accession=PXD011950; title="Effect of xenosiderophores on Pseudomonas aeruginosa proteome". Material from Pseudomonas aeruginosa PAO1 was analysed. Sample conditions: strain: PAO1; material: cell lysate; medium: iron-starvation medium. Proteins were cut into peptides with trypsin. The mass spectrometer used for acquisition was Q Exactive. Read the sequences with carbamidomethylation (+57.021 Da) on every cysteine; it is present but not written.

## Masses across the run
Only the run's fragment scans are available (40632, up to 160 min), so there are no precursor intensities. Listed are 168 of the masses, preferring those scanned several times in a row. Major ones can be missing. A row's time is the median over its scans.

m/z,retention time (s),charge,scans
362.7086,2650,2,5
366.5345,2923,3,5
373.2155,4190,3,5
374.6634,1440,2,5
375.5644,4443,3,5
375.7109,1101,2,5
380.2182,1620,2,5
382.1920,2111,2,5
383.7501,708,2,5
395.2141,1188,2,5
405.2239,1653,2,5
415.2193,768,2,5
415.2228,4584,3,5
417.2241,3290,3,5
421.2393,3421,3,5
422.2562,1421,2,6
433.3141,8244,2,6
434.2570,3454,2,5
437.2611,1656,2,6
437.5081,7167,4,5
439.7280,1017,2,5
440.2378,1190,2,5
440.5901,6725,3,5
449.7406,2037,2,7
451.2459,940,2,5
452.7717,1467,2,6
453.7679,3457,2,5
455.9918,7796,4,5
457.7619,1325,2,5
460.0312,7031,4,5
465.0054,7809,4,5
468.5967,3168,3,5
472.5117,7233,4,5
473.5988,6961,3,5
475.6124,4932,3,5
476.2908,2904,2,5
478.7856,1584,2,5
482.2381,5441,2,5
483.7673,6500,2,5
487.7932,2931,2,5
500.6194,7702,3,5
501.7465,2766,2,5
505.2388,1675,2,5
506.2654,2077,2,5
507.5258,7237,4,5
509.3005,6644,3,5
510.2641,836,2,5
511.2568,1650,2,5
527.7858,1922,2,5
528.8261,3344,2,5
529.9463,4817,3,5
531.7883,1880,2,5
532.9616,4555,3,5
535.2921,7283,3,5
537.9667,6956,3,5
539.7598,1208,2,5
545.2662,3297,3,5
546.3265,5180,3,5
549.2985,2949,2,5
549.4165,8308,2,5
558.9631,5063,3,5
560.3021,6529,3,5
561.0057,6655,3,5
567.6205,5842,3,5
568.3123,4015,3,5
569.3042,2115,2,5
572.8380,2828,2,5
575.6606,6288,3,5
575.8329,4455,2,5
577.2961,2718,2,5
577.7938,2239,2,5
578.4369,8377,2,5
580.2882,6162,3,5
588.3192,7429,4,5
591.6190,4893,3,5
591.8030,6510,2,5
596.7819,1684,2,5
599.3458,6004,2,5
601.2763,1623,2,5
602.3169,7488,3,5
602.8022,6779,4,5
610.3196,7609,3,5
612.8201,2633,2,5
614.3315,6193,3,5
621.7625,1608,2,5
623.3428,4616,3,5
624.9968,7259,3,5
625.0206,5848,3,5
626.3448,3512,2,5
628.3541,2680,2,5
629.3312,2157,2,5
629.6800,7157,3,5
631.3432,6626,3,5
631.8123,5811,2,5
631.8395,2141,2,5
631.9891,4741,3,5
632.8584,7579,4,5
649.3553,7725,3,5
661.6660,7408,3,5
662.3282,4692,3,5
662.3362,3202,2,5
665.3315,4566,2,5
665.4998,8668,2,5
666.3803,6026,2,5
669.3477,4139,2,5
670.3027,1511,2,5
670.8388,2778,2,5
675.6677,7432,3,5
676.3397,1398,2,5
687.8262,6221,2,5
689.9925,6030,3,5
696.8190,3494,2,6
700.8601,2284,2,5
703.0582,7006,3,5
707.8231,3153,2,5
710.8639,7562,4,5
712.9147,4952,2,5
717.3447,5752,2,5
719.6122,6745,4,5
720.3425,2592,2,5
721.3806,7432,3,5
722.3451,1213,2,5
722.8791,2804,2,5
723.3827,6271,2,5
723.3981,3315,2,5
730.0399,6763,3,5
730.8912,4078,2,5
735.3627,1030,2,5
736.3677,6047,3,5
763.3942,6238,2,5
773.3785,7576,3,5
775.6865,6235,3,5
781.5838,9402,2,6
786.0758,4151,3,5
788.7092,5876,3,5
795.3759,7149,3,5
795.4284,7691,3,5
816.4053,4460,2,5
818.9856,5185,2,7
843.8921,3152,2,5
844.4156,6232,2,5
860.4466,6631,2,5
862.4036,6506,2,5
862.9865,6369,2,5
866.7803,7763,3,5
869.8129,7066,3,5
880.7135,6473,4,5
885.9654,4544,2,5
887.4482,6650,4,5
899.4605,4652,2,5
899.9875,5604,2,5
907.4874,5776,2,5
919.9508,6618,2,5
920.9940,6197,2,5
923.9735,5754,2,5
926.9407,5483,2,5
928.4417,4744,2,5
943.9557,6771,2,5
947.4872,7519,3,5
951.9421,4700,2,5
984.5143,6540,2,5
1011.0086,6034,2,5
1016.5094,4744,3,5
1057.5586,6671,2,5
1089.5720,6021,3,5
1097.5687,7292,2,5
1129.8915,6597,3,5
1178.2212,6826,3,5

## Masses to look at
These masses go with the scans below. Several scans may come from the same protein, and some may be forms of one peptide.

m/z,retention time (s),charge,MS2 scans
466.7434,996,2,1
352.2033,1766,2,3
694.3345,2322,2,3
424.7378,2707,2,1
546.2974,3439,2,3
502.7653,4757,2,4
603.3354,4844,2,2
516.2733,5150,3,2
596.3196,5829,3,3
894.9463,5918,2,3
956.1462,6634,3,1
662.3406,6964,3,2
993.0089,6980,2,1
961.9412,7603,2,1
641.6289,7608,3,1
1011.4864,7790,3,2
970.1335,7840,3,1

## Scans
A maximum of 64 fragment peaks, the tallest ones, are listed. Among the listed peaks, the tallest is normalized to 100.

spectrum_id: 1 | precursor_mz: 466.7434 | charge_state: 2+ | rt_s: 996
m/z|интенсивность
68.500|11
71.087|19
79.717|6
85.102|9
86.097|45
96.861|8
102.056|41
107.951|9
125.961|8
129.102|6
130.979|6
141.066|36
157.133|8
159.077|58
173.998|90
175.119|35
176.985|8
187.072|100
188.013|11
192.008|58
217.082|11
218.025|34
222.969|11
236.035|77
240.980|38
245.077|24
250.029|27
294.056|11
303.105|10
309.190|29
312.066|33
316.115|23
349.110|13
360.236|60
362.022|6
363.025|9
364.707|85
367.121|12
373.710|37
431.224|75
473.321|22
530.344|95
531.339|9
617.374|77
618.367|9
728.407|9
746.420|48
Candidate: ADESGIGKR
Estimated confidence: confident
Labelled peaks: 86.097: L/I immonium; 102.056: E immonium; 159.077: a2; 175.119: y1; 187.072: b2; 217.082: int(ES); 245.077: int(DE); 309.190: y6^2; 316.115: b3; 360.236: y3; 364.707: y7-H2O^2; 373.710: y7^2; 431.224: y8^2; 473.321: y4; 530.344: y5; 617.374: y6; 728.407: y7-H2O; 746.420: y7

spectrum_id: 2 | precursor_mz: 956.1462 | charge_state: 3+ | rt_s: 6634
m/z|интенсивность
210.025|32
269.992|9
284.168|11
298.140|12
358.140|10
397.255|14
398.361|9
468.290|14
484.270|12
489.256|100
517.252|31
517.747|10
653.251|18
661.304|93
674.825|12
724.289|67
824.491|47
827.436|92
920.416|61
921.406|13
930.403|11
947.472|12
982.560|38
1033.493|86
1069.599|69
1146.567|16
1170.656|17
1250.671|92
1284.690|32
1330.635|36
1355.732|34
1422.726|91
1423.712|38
Candidate: DAEAHEAPVILDSYANTSSAGSVIALHK
Estimated confidence: confident
Labelled peaks: 284.168: y2; 298.140: int(EAP); 397.255: y3; 468.290: y4; 517.252: b10^2; 653.251: b6; 674.825: b13^2; 724.289: b7; 824.491: y8; 920.416: b9; 982.560: y10; 1033.493: b10; 1069.599: y11; 1146.567: b11; 1170.656: y12; 1284.690: y13; 1330.635: b13-H2O; 1355.732: y14
Likely co-fragmented peptide: AADLLVERLPGDGDWAGR (2+), giving 489.256: y4; 661.304: y6; 930.403: y9; 1250.671: b12; 1422.726: b14

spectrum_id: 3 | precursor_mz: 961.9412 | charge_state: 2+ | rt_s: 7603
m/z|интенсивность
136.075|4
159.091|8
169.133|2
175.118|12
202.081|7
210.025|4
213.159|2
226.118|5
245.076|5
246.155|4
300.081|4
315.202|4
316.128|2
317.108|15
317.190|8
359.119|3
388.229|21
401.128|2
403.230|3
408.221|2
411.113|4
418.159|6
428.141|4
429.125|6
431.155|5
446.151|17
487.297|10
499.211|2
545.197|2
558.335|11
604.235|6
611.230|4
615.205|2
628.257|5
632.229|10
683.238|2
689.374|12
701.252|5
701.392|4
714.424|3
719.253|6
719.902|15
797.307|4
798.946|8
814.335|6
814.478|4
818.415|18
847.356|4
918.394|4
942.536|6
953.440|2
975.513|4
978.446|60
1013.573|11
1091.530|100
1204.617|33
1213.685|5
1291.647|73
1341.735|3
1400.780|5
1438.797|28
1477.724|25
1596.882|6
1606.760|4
Candidate: SNDEWSILCEMAVAAAR
Estimated confidence: confident
Labelled peaks: 159.091: W immonium; 175.118: y1; 202.081: b2; 245.076: int(DE); 246.155: y2; 300.081: b3-NH3; 316.128: int(EW); 317.108: b3; 317.190: y3; 359.119: int(NDE); 388.229: y4; 428.141: b4-H2O; 429.125: b4-NH3; 431.155: int(DEW); 446.151: b4; 487.297: y5; 545.197: int(NDEW); 558.335: y6; 604.235: a5; 615.205: b5-NH3; 632.229: b5; 689.374: y7; 701.252: b6-H2O; 814.335: b7-H2O; 818.415: y8; 978.446: y9; 1091.530: y10; 1204.617: y11; 1291.647: y12; 1477.724: y13; 1606.760: y14

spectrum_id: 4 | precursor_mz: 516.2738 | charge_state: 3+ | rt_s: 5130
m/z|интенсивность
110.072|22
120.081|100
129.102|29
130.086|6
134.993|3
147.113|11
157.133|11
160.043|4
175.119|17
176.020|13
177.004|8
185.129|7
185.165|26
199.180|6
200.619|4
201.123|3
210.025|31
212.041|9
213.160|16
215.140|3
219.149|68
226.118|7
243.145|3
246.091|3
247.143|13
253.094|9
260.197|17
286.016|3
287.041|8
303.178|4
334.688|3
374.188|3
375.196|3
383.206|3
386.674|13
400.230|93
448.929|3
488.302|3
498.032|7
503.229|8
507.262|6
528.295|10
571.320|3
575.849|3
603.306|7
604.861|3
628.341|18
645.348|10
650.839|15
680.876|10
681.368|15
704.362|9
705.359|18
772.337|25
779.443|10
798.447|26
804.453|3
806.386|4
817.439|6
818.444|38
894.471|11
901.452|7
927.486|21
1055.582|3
Candidate: FVMNKEGILDPQR
Estimated confidence: confident
Labelled peaks: 120.081: F immonium; 175.119: y1; 200.619: y3^2; 219.149: a2; 226.118: int(PQ); 243.145: int(NK); 246.091: int(MN); 247.143: b2; 303.178: y2; 374.188: int(MNK); 383.206: y3-NH3; 400.230: y3; 503.229: int(MNKE); 528.295: y9^2; 628.341: y5; 650.839: y11^2; 798.447: y7; 806.386: b7; 901.452: b8-H2O; 927.486: y8; 1055.582: y9

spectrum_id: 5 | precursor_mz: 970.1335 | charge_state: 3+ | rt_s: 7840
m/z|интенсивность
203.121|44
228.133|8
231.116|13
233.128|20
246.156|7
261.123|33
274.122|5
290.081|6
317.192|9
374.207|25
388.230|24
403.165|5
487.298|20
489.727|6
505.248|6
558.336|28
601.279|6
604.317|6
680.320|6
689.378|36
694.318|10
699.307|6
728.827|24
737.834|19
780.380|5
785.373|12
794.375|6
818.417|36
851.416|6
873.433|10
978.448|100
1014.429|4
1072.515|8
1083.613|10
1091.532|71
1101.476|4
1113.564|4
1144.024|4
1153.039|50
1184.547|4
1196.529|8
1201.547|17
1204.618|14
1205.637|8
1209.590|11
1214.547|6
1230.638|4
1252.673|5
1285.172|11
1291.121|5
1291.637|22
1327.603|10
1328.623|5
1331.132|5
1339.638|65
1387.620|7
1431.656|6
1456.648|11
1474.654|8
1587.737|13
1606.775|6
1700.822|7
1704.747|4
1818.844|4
Against scan 3, the neutral mass is about 985.51 Da heavier. Recurring here: that scan's y6, y7, y8, y9, y10, y11, y12 and y14. Shifted by that mass: scan 3's b4 to 1431.656 (b12 here).
Candidate: MVPYLPERSNDEWSILCEMAVAAAR
Estimated confidence: confident
Labelled peaks: 203.121: a2; 231.116: b2; 233.128: int(PY-CO); 246.156: y2; 261.123: int(PY); 274.122: int(LC); 290.081: int(CE); 317.192: y3; 374.207: int(PYL); 388.230: y4; 403.165: int(LCE); 487.298: y5; 489.727: y9^2; 558.336: y6; 604.317: b5; 689.378: y7; 699.307: int(PERSND); 818.417: y8; 978.448: y9; 1091.532: y10; 1144.024: y20-H2O^2; 1153.039: y20^2; 1204.618: y11; 1209.590: y21^2; 1291.121: y22^2; 1291.637: y12; 1331.132: y23-NH3^2; 1339.638: y23^2; 1431.656: b12; 1606.775: y14

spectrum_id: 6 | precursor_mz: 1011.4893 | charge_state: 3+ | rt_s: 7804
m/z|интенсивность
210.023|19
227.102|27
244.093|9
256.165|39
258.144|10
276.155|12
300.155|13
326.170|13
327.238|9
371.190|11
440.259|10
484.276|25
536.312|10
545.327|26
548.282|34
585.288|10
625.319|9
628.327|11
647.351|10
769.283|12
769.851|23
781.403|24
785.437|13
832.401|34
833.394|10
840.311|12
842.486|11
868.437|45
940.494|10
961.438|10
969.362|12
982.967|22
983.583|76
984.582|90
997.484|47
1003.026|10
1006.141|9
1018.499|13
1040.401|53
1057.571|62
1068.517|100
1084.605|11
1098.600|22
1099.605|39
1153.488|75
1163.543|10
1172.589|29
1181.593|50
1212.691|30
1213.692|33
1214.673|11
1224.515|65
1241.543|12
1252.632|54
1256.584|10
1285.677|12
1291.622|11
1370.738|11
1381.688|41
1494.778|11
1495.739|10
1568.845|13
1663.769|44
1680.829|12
Candidate: (-17.03)-QYNDQHAEAIAKGELEALAESSSAFIEK
Estimated confidence: confident
Labelled peaks: 244.093: int(DQ); 256.165: int(AIA); 258.144: y2-H2O; 276.155: y2; 300.155: int(GEL); 536.312: y4; 769.283: b6; 769.851: b14^2; 781.403: y7; 832.401: y16-NH3^2; 840.311: b7; 868.437: y8; 940.494: y18^2; 969.362: b8; 982.967: b18^2; 997.484: y9; 1018.499: b19^2; 1040.401: b9; 1068.517: y10; 1153.488: b10; 1181.593: y11; 1224.515: b11; 1252.632: y12; 1381.688: y13; 1494.778: y14; 1680.829: y16

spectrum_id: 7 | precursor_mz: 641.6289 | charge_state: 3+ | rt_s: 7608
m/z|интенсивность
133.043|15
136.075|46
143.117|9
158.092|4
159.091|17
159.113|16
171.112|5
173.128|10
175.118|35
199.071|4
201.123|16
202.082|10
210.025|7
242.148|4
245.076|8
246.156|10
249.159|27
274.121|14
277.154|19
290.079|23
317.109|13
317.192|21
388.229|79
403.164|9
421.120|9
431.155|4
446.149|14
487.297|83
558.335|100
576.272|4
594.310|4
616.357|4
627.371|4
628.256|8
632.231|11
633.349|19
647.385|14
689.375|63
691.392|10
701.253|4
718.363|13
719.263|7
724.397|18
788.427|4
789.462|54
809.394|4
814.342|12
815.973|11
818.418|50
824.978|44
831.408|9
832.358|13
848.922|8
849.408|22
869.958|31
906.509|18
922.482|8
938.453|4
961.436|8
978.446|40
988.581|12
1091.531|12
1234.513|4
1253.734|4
The same neutral mass as scan 3, in a different charge state and at about the same time. Shared peaks include that scan's y3, y4, y5, y6, y7, y8, y9 and y10.
Candidate: SNDEWSILCEMAVAAAR
Estimated confidence: confident
Labelled peaks: 133.043: C(cam) immonium; 143.117: int(AV-CO); 158.092: y1-NH3; 159.091: W immonium; 171.112: int(AV); 173.128: int(SI-CO); 175.118: y1; 201.123: int(SI); 202.082: b2; 242.148: int(AVA); 245.076: int(DE); 246.156: y2; 274.121: int(WS); 290.079: int(CE); 317.109: b3; 317.192: y3; 388.229: y4; 403.164: int(EWS); 421.120: int(CEM); 431.155: int(DEW); 446.149: b4; 487.297: y5; 558.335: y6; 632.231: b5; 689.375: y7; 701.253: b6-H2O; 719.263: b6; 814.342: b7-H2O; 818.418: y8; 978.446: y9; 1091.531: y10

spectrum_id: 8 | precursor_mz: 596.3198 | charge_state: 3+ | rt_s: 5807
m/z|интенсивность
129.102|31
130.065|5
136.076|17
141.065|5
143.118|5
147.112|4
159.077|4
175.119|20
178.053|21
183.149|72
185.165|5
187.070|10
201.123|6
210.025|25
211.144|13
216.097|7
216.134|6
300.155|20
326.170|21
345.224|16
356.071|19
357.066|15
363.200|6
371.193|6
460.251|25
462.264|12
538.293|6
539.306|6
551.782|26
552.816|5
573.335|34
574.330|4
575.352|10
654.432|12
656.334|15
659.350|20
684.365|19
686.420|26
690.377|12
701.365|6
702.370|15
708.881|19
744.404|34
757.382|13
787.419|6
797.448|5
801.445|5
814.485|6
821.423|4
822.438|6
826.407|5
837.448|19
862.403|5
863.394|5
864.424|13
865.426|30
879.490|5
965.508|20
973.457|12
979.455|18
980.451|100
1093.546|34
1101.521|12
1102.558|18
Candidate: ADLAVSKHQFDIVSTR
Estimated confidence: confident
Labelled peaks: 159.077: a2; 175.119: y1; 187.070: b2; 300.155: b3; 363.200: y3; 371.193: b4; 462.264: y4; 551.782: y9^2; 575.352: y5; 659.350: y11^2; 690.377: y6; 708.881: y12^2; 744.404: y13^2; 822.438: b8; 837.448: y7; 965.508: y8; 1102.558: y9

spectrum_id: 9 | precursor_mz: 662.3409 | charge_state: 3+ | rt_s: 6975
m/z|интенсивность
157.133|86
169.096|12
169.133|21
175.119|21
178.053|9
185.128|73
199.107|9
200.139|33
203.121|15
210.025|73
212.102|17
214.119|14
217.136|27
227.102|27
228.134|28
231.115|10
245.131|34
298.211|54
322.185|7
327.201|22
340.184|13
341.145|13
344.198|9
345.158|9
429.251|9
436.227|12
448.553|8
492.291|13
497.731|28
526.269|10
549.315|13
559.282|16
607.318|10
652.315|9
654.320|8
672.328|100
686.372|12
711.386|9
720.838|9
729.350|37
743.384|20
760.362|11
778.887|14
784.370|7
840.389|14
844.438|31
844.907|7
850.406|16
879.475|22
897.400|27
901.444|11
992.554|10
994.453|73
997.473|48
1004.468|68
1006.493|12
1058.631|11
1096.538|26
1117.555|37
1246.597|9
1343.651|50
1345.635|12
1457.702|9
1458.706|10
Candidate: AILMVNPEICTGHLNFR
Estimated confidence: confident
Labelled peaks: 157.133: a2; 175.119: y1; 185.128: b2; 199.107: int(PE-CO); 200.139: int(LN-CO); 203.121: int(MV-CO); 212.102: int(NP); 214.119: int(VN); 217.136: int(LM-CO); 227.102: int(PE); 228.134: int(LN); 231.115: int(MV); 245.131: int(LM); 298.211: b3; 322.185: y2; 340.184: int(PEI); 341.145: int(NPE); 344.198: int(LMV); 345.158: int(MVN); 429.251: b4; 436.227: y3; 549.315: y4; 559.282: y9^2; 672.328: y11^2; 686.372: y5; 720.838: y12-NH3^2; 729.350: y12^2; 743.384: y6; 778.887: y13^2; 844.438: y7; 1004.468: y8; 1117.555: y9; 1246.597: y10; 1343.651: y11; 1457.702: y12; 1458.706: y12 13C

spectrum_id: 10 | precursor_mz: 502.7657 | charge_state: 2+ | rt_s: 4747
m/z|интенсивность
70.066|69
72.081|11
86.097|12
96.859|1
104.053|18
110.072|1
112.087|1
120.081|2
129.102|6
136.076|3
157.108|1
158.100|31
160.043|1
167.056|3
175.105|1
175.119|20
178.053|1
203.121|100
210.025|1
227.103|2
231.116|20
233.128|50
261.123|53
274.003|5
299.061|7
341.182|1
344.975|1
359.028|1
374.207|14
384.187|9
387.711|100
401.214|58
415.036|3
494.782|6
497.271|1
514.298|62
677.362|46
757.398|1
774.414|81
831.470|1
Candidate: MVPYLPER
Estimated confidence: confident
Labelled peaks: 70.066: P immonium; 72.081: V immonium; 86.097: L/I immonium; 104.053: M immonium; 112.087: R-NH3 immonium; 136.076: Y immonium; 157.108: y1-H2O; 175.119: y1; 203.121: a2; 227.103: int(PE); 231.116: b2; 233.128: int(PY-CO); 261.123: int(PY); 374.207: int(PYL); 384.187: y3-NH3; 387.711: y6^2; 401.214: y3; 497.271: y4-NH3; 514.298: y4; 677.362: y5; 774.414: y6

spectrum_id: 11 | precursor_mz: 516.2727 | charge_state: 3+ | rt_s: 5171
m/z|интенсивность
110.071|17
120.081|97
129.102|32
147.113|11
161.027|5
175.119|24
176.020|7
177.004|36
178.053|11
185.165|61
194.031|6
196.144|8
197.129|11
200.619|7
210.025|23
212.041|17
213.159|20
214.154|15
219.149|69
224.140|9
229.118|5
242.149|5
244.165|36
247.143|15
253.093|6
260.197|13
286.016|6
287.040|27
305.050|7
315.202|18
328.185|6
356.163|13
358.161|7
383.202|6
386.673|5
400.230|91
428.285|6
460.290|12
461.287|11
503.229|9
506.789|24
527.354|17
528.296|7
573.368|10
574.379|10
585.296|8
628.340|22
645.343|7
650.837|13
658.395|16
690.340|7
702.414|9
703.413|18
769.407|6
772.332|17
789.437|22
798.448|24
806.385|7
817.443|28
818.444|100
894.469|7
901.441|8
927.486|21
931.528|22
The same precursor as scan 4. Recurring here: scan 4's y1, y3, y3^2, y5, y7, y8, y9^2 and y11^2.
Candidate: FVMNKEGILDPQR
Estimated confidence: confident
Labelled peaks: 120.081: F immonium; 175.119: y1; 200.619: y3^2; 219.149: a2; 247.143: b2; 383.202: y3-NH3; 400.230: y3; 503.229: int(MNKE); 528.296: y9^2; 628.340: y5; 650.837: y11^2; 798.448: y7; 806.385: b7; 927.486: y8
Likely co-fragmented peptide: QLMMVIAPK (2+), giving 147.113: y1; 242.149: b2; 244.165: y2; 315.202: y3; 428.285: y4; 527.354: y5; 658.395: y6; 789.437: y7

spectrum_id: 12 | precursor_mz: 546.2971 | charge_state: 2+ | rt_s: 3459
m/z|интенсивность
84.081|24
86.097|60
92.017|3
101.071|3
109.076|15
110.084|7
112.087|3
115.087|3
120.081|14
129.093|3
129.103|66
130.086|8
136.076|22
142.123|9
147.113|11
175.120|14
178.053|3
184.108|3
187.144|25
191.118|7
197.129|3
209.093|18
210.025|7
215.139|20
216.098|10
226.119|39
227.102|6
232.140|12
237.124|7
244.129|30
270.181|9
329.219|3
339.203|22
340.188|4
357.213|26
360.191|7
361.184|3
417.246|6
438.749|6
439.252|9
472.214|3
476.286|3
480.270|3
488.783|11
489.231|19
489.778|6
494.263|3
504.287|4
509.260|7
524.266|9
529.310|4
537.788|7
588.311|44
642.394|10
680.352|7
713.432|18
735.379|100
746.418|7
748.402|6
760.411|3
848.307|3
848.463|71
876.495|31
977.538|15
Candidate: DKLFVQEGR
Estimated confidence: confident
Labelled peaks: 84.081: K-NH3 immonium; 86.097: L/I immonium; 101.071: Q immonium; 112.087: R-NH3 immonium; 120.081: F immonium; 175.120: y1; 226.119: b2-H2O; 227.102: b2-NH3; 232.140: y2; 244.129: b2; 329.219: a3; 339.203: b3-H2O; 340.188: b3-NH3; 357.213: b3; 361.184: y3; 472.214: y4-NH3; 476.286: a4; 480.270: y8-NH3^2; 488.783: y8^2; 504.287: b4; 537.788: prec-NH3^2; 588.311: y5; 735.379: y6; 848.463: y7
Likely co-fragmented peptide: ITYALRPEK (2+), giving 147.113: y1; 215.139: b2; 529.310: y4; 642.394: y5; 713.432: y6; 876.495: y7; 977.538: y8

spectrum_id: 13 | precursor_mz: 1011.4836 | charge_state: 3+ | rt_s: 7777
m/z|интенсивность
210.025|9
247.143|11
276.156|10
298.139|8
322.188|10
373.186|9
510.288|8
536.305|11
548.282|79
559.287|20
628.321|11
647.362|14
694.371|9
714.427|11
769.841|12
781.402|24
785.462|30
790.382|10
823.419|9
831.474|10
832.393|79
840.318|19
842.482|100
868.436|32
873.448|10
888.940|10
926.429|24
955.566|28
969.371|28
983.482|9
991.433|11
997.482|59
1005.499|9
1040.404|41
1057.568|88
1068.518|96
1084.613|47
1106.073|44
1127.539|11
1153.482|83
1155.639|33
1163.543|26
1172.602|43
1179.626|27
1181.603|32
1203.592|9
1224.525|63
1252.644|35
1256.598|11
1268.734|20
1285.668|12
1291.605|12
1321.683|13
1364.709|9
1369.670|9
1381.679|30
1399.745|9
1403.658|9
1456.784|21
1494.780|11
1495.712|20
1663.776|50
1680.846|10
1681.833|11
Same precursor as scan 6 and at about the same time. Shared peaks include scan 6's y8, y9, y10, y11, y12, y13, y14 and y16.
Candidate: (-17.03)-QYNDQHAEAIAKGELEALAESSSAFIEK
Estimated confidence: confident
Labelled peaks: 276.156: y2; 536.305: y4; 694.371: y6; 769.841: b14^2; 781.402: y7; 832.393: y16-NH3^2; 840.318: b7; 868.436: y8; 926.429: b17^2; 969.371: b8; 997.482: y9; 1005.499: prec-H2O^3; 1040.404: b9; 1068.518: y10; 1153.482: b10; 1181.603: y11; 1224.525: b11; 1252.644: y12; 1381.679: y13; 1494.780: y14; 1663.776: y16-NH3; 1680.846: y16
Likely co-fragmented peptide: SASLAFVFPGQGSQSLGMLAELGAQQALVR (3+), giving 714.427: y6; 785.462: y7; 842.482: y8; 955.566: y9; 1084.613: y10; 1155.639: y11; 1268.734: y12; 1456.784: y14

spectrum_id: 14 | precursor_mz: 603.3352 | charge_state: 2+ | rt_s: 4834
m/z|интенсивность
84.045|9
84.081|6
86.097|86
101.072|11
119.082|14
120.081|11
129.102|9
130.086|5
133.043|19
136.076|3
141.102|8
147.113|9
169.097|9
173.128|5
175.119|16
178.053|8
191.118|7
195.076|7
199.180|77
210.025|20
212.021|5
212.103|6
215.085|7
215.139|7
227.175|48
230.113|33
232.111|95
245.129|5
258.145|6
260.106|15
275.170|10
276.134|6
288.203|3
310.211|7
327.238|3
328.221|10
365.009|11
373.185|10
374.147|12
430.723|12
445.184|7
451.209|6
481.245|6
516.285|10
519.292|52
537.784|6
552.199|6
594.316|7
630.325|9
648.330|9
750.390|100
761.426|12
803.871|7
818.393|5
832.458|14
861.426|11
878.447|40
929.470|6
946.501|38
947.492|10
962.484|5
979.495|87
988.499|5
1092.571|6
Candidate: LLTQFSNNIR
Estimated confidence: confident
Labelled peaks: 84.045: Q-NH3 immonium; 86.097: L/I immonium; 101.072: Q immonium; 120.081: F immonium; 175.119: y1; 199.180: a2; 212.103: int(TQ-H2O); 215.139: int(LT); 227.175: b2; 230.113: int(TQ); 276.134: int(QF); 288.203: y2; 310.211: b3-H2O; 328.221: b3; 430.723: y7-H2O^2; 481.245: y8-H2O^2; 516.285: y4; 537.784: y9-H2O^2; 750.390: y6; 861.426: y7-NH3; 878.447: y7; 979.495: y8; 1092.571: y9

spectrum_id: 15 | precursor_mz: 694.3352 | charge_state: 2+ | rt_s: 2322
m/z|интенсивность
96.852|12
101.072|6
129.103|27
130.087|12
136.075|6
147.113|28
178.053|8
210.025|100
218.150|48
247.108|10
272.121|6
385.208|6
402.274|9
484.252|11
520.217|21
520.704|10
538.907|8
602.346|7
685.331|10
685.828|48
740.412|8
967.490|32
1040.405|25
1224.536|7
Candidate: QYNDQHAEAIAK
Estimated confidence: fairly confident
Labelled peaks: 101.072: a1; 129.103: y1-H2O; 130.087: y1-NH3; 136.075: Y immonium; 147.113: y1; 218.150: y2; 385.208: int(AEAI); 402.274: y4; 520.217: b9-H2O^2; 520.704: b9-NH3^2; 602.346: y6; 685.331: prec-H2O^2; 685.828: prec-NH3^2; 1040.405: b9-NH3; 1224.536: b11-NH3

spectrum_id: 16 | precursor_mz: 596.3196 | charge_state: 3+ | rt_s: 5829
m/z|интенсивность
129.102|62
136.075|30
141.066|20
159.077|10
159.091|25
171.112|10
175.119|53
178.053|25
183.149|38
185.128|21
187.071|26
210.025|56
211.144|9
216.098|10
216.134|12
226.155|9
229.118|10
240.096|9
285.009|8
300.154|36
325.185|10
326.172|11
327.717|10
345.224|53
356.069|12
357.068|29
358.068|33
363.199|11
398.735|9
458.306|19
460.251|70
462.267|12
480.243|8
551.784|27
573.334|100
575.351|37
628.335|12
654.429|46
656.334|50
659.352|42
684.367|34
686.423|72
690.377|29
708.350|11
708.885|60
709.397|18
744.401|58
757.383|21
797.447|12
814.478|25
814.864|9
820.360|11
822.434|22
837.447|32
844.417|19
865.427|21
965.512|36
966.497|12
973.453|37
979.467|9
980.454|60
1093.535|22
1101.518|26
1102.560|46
The same precursor as scan 8 and at about the same time. Shared peaks include that scan's y6, y7, y8, y9, y9^2, y11^2, y12^2 and y13^2.
Candidate: ADLAVSKHQFDIVSTR
Estimated confidence: confident
Labelled peaks: 159.077: a2; 175.119: y1; 187.071: b2; 300.154: b3; 363.199: y3; 462.267: y4; 551.784: y9^2; 575.351: y5; 659.352: y11^2; 690.377: y6; 708.885: y12^2; 744.401: y13^2; 837.447: y7; 965.512: y8; 1102.560: y9

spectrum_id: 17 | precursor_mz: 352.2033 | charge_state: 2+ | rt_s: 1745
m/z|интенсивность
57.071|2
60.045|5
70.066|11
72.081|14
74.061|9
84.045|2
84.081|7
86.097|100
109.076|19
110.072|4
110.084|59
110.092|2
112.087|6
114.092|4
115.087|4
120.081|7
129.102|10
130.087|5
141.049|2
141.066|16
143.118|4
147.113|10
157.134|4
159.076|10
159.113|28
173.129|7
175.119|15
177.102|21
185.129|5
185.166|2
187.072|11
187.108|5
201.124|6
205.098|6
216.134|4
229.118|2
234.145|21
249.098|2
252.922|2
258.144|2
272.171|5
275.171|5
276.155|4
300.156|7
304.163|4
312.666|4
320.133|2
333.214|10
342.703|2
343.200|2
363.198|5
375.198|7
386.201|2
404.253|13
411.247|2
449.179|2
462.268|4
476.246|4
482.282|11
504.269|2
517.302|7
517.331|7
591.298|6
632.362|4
Candidate: ADLAVSK
Estimated confidence: confident
Labelled peaks: 60.045: S immonium; 72.081: V immonium; 84.081: K-NH3 immonium; 86.097: L/I immonium; 129.102: y1-H2O; 130.087: y1-NH3; 147.113: y1; 159.076: a2; 187.072: b2; 216.134: y2-H2O; 234.145: y2; 258.144: int(AVS); 300.156: b3; 333.214: y3; 343.200: prec-H2O^2; 404.253: y4; 517.331: y5; 632.362: y6

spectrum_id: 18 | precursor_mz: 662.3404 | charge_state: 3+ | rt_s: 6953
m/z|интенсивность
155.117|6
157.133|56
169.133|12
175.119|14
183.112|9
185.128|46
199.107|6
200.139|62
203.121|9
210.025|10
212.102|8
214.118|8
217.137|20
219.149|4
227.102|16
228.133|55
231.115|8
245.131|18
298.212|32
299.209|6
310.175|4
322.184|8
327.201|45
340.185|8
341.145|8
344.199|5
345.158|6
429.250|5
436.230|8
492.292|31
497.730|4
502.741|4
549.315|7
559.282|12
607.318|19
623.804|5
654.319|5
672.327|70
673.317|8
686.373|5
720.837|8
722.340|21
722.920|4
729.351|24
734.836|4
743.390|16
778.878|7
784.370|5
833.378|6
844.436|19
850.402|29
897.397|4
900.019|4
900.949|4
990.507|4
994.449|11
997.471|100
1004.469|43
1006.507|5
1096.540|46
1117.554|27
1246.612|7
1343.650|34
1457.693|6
Same precursor as scan 9 and at about the same time. Shared peaks include scan 9's y9, y9^2, y10, y11, y11^2, y12, y12^2 and y13^2.
Candidate: AILMVNPEICTGHLNFR
Estimated confidence: confident
Labelled peaks: 157.133: a2; 175.119: y1; 185.128: b2; 199.107: int(PE-CO); 200.139: int(LN-CO); 203.121: int(MV-CO); 212.102: int(NP); 214.118: int(VN); 217.137: int(LM-CO); 227.102: int(PE); 228.133: int(LN); 231.115: int(MV); 245.131: int(LM); 298.212: b3; 322.184: y2; 340.185: int(PEI); 341.145: int(NPE); 344.199: int(LMV); 345.158: int(MVN); 429.250: b4; 436.230: y3; 502.741: y8^2; 549.315: y4; 559.282: y9^2; 623.804: y10^2; 672.327: y11^2; 686.373: y5; 720.837: y12-NH3^2; 729.351: y12^2; 743.390: y6; 778.878: y13^2; 844.436: y7; 900.949: y15^2; 1004.469: y8; 1117.554: y9; 1246.612: y10; 1343.650: y11; 1457.693: y12

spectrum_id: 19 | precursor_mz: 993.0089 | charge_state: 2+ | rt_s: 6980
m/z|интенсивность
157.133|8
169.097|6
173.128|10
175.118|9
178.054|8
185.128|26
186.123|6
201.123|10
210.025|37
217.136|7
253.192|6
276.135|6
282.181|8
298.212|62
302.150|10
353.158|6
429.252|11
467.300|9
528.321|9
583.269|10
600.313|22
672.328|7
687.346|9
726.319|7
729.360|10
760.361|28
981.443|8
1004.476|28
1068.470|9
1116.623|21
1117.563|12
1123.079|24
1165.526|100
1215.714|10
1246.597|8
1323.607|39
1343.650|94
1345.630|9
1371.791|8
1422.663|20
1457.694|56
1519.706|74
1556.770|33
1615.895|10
The same neutral mass as scan 9, at another charge and at about the same time. Shared peaks include scan 9's b4, y1, y8, y9, y10, y11, y11^2 and y12.
Candidate: AILMVNPEICTGHLNFR
Estimated confidence: confident
Labelled peaks: 157.133: a2; 175.118: y1; 185.128: b2; 298.212: b3; 429.252: b4; 528.321: b5; 672.328: y11^2; 1004.476: y8; 1117.563: y9; 1246.597: y10; 1343.650: y11; 1457.694: y12; 1556.770: y13

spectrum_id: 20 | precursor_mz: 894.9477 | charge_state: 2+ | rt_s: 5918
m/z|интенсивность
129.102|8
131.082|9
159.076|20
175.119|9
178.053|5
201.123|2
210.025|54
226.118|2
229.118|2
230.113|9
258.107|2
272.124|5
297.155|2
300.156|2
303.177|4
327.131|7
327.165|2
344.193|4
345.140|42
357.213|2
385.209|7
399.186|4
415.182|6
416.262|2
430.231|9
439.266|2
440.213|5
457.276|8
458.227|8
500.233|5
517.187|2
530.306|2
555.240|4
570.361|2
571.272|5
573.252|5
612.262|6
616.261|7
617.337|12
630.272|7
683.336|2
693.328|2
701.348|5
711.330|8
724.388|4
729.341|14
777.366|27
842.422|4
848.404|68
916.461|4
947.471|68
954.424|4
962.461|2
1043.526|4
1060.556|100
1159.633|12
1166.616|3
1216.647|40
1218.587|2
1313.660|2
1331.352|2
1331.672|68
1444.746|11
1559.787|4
Candidate: SAADIDGVIVACSNLQR
Estimated confidence: confident
Labelled peaks: 131.082: a2; 159.076: b2; 175.119: y1; 201.123: int(DI-CO); 229.118: int(DI); 230.113: b3; 258.107: int(AAD); 272.124: int(DGV); 300.156: int(ADI); 303.177: y2; 327.131: b4-H2O; 345.140: b4; 385.209: int(IDGV); 415.182: int(ADID); 416.262: y3; 430.231: a5; 440.213: b5-H2O; 458.227: b5; 530.306: y4; 555.240: b6-H2O; 573.252: b6; 612.262: b7-H2O; 617.337: y5; 630.272: b7; 701.348: a8; 711.330: b8-H2O; 729.341: b8; 777.366: y6; 842.422: b9; 848.404: y7; 947.471: y8; 1043.526: y9-NH3; 1060.556: y9; 1159.633: y10; 1216.647: y11; 1313.660: y12-H2O; 1331.672: y12; 1444.746: y13; 1559.787: y14

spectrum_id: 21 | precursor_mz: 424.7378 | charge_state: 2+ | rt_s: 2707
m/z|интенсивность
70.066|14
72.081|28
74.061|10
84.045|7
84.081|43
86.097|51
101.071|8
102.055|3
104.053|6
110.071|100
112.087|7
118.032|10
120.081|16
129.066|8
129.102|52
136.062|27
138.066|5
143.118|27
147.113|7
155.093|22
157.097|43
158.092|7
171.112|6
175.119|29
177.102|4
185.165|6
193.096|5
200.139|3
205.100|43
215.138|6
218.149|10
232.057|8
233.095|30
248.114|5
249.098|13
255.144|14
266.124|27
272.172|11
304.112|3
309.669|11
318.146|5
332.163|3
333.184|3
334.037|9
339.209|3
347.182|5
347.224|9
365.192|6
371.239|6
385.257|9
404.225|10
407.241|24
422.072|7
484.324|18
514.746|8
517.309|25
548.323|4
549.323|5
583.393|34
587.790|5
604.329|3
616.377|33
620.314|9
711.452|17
Candidate: TMVIQTR
Estimated confidence: confident
Labelled peaks: 72.081: V immonium; 74.061: a1; 84.045: Q-NH3 immonium; 86.097: L/I immonium; 101.071: Q immonium; 104.053: M immonium; 112.087: R-NH3 immonium; 158.092: y1-NH3; 175.119: y1; 205.100: a2; 233.095: b2; 332.163: b3; 404.225: y3; 517.309: y4; 616.377: y5
Likely co-fragmented peptide: HQVIVPR (2+), giving 266.124: b2; 272.172: y2; 365.192: b3; 371.239: y3; 484.324: y4; 583.393: y5; 711.452: y6

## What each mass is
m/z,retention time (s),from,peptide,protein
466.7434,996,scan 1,ADESGIGKR,PA3286
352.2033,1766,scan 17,ADLAVSK,PA3286
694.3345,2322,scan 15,QYNDQHAEAIAK,PA3286
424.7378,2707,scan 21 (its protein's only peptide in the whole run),TMVIQTR,Probable Resistance-Nodulation-Cell Division (RND) efflux transporter (Q9I6X4) (rests on one peptide)
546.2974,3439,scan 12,DKLFVQEGR,PA3286
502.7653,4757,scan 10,MVPYLPER,PA3286
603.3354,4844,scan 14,LLTQFSNNIR,PA3286
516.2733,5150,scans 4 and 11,FVMNKEGILDPQR,PA3286
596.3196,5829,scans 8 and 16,ADLAVSKHQFDIVSTR,PA3286
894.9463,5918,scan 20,SAADIDGVIVACSNLQR,PA3286
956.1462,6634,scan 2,DAEAHEAPVILDSYANTSSAGSVIALHK,PA3286
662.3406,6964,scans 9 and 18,AILMVNPEICTGHLNFR,PA3286
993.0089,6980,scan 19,AILMVNPEICTGHLNFR,PA3286
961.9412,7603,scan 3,SNDEWSILCEMAVAAAR,PA3286
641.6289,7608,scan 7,SNDEWSILCEMAVAAAR,PA3286
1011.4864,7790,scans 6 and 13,(-17.03)-QYNDQHAEAIAKGELEALAESSSAFIEK,PA3286
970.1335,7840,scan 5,MVPYLPERSNDEWSILCEMAVAAAR,PA3286

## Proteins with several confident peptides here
- Scans 1, 2, 3, 4, 5, 6, 7, 8, 9, 10, 11, 12, 13, 14, 15, 16, 17, 18, 19 and 20: 14 peptides of Beta-ketodecanoyl-[acyl-carrier-protein] synthase (PA3286, Q9HYV7). These scans cover residues 10-37, 45-82, 91-107, 154-170, 190-215, 224-241 and 293-320 of its 350 residues.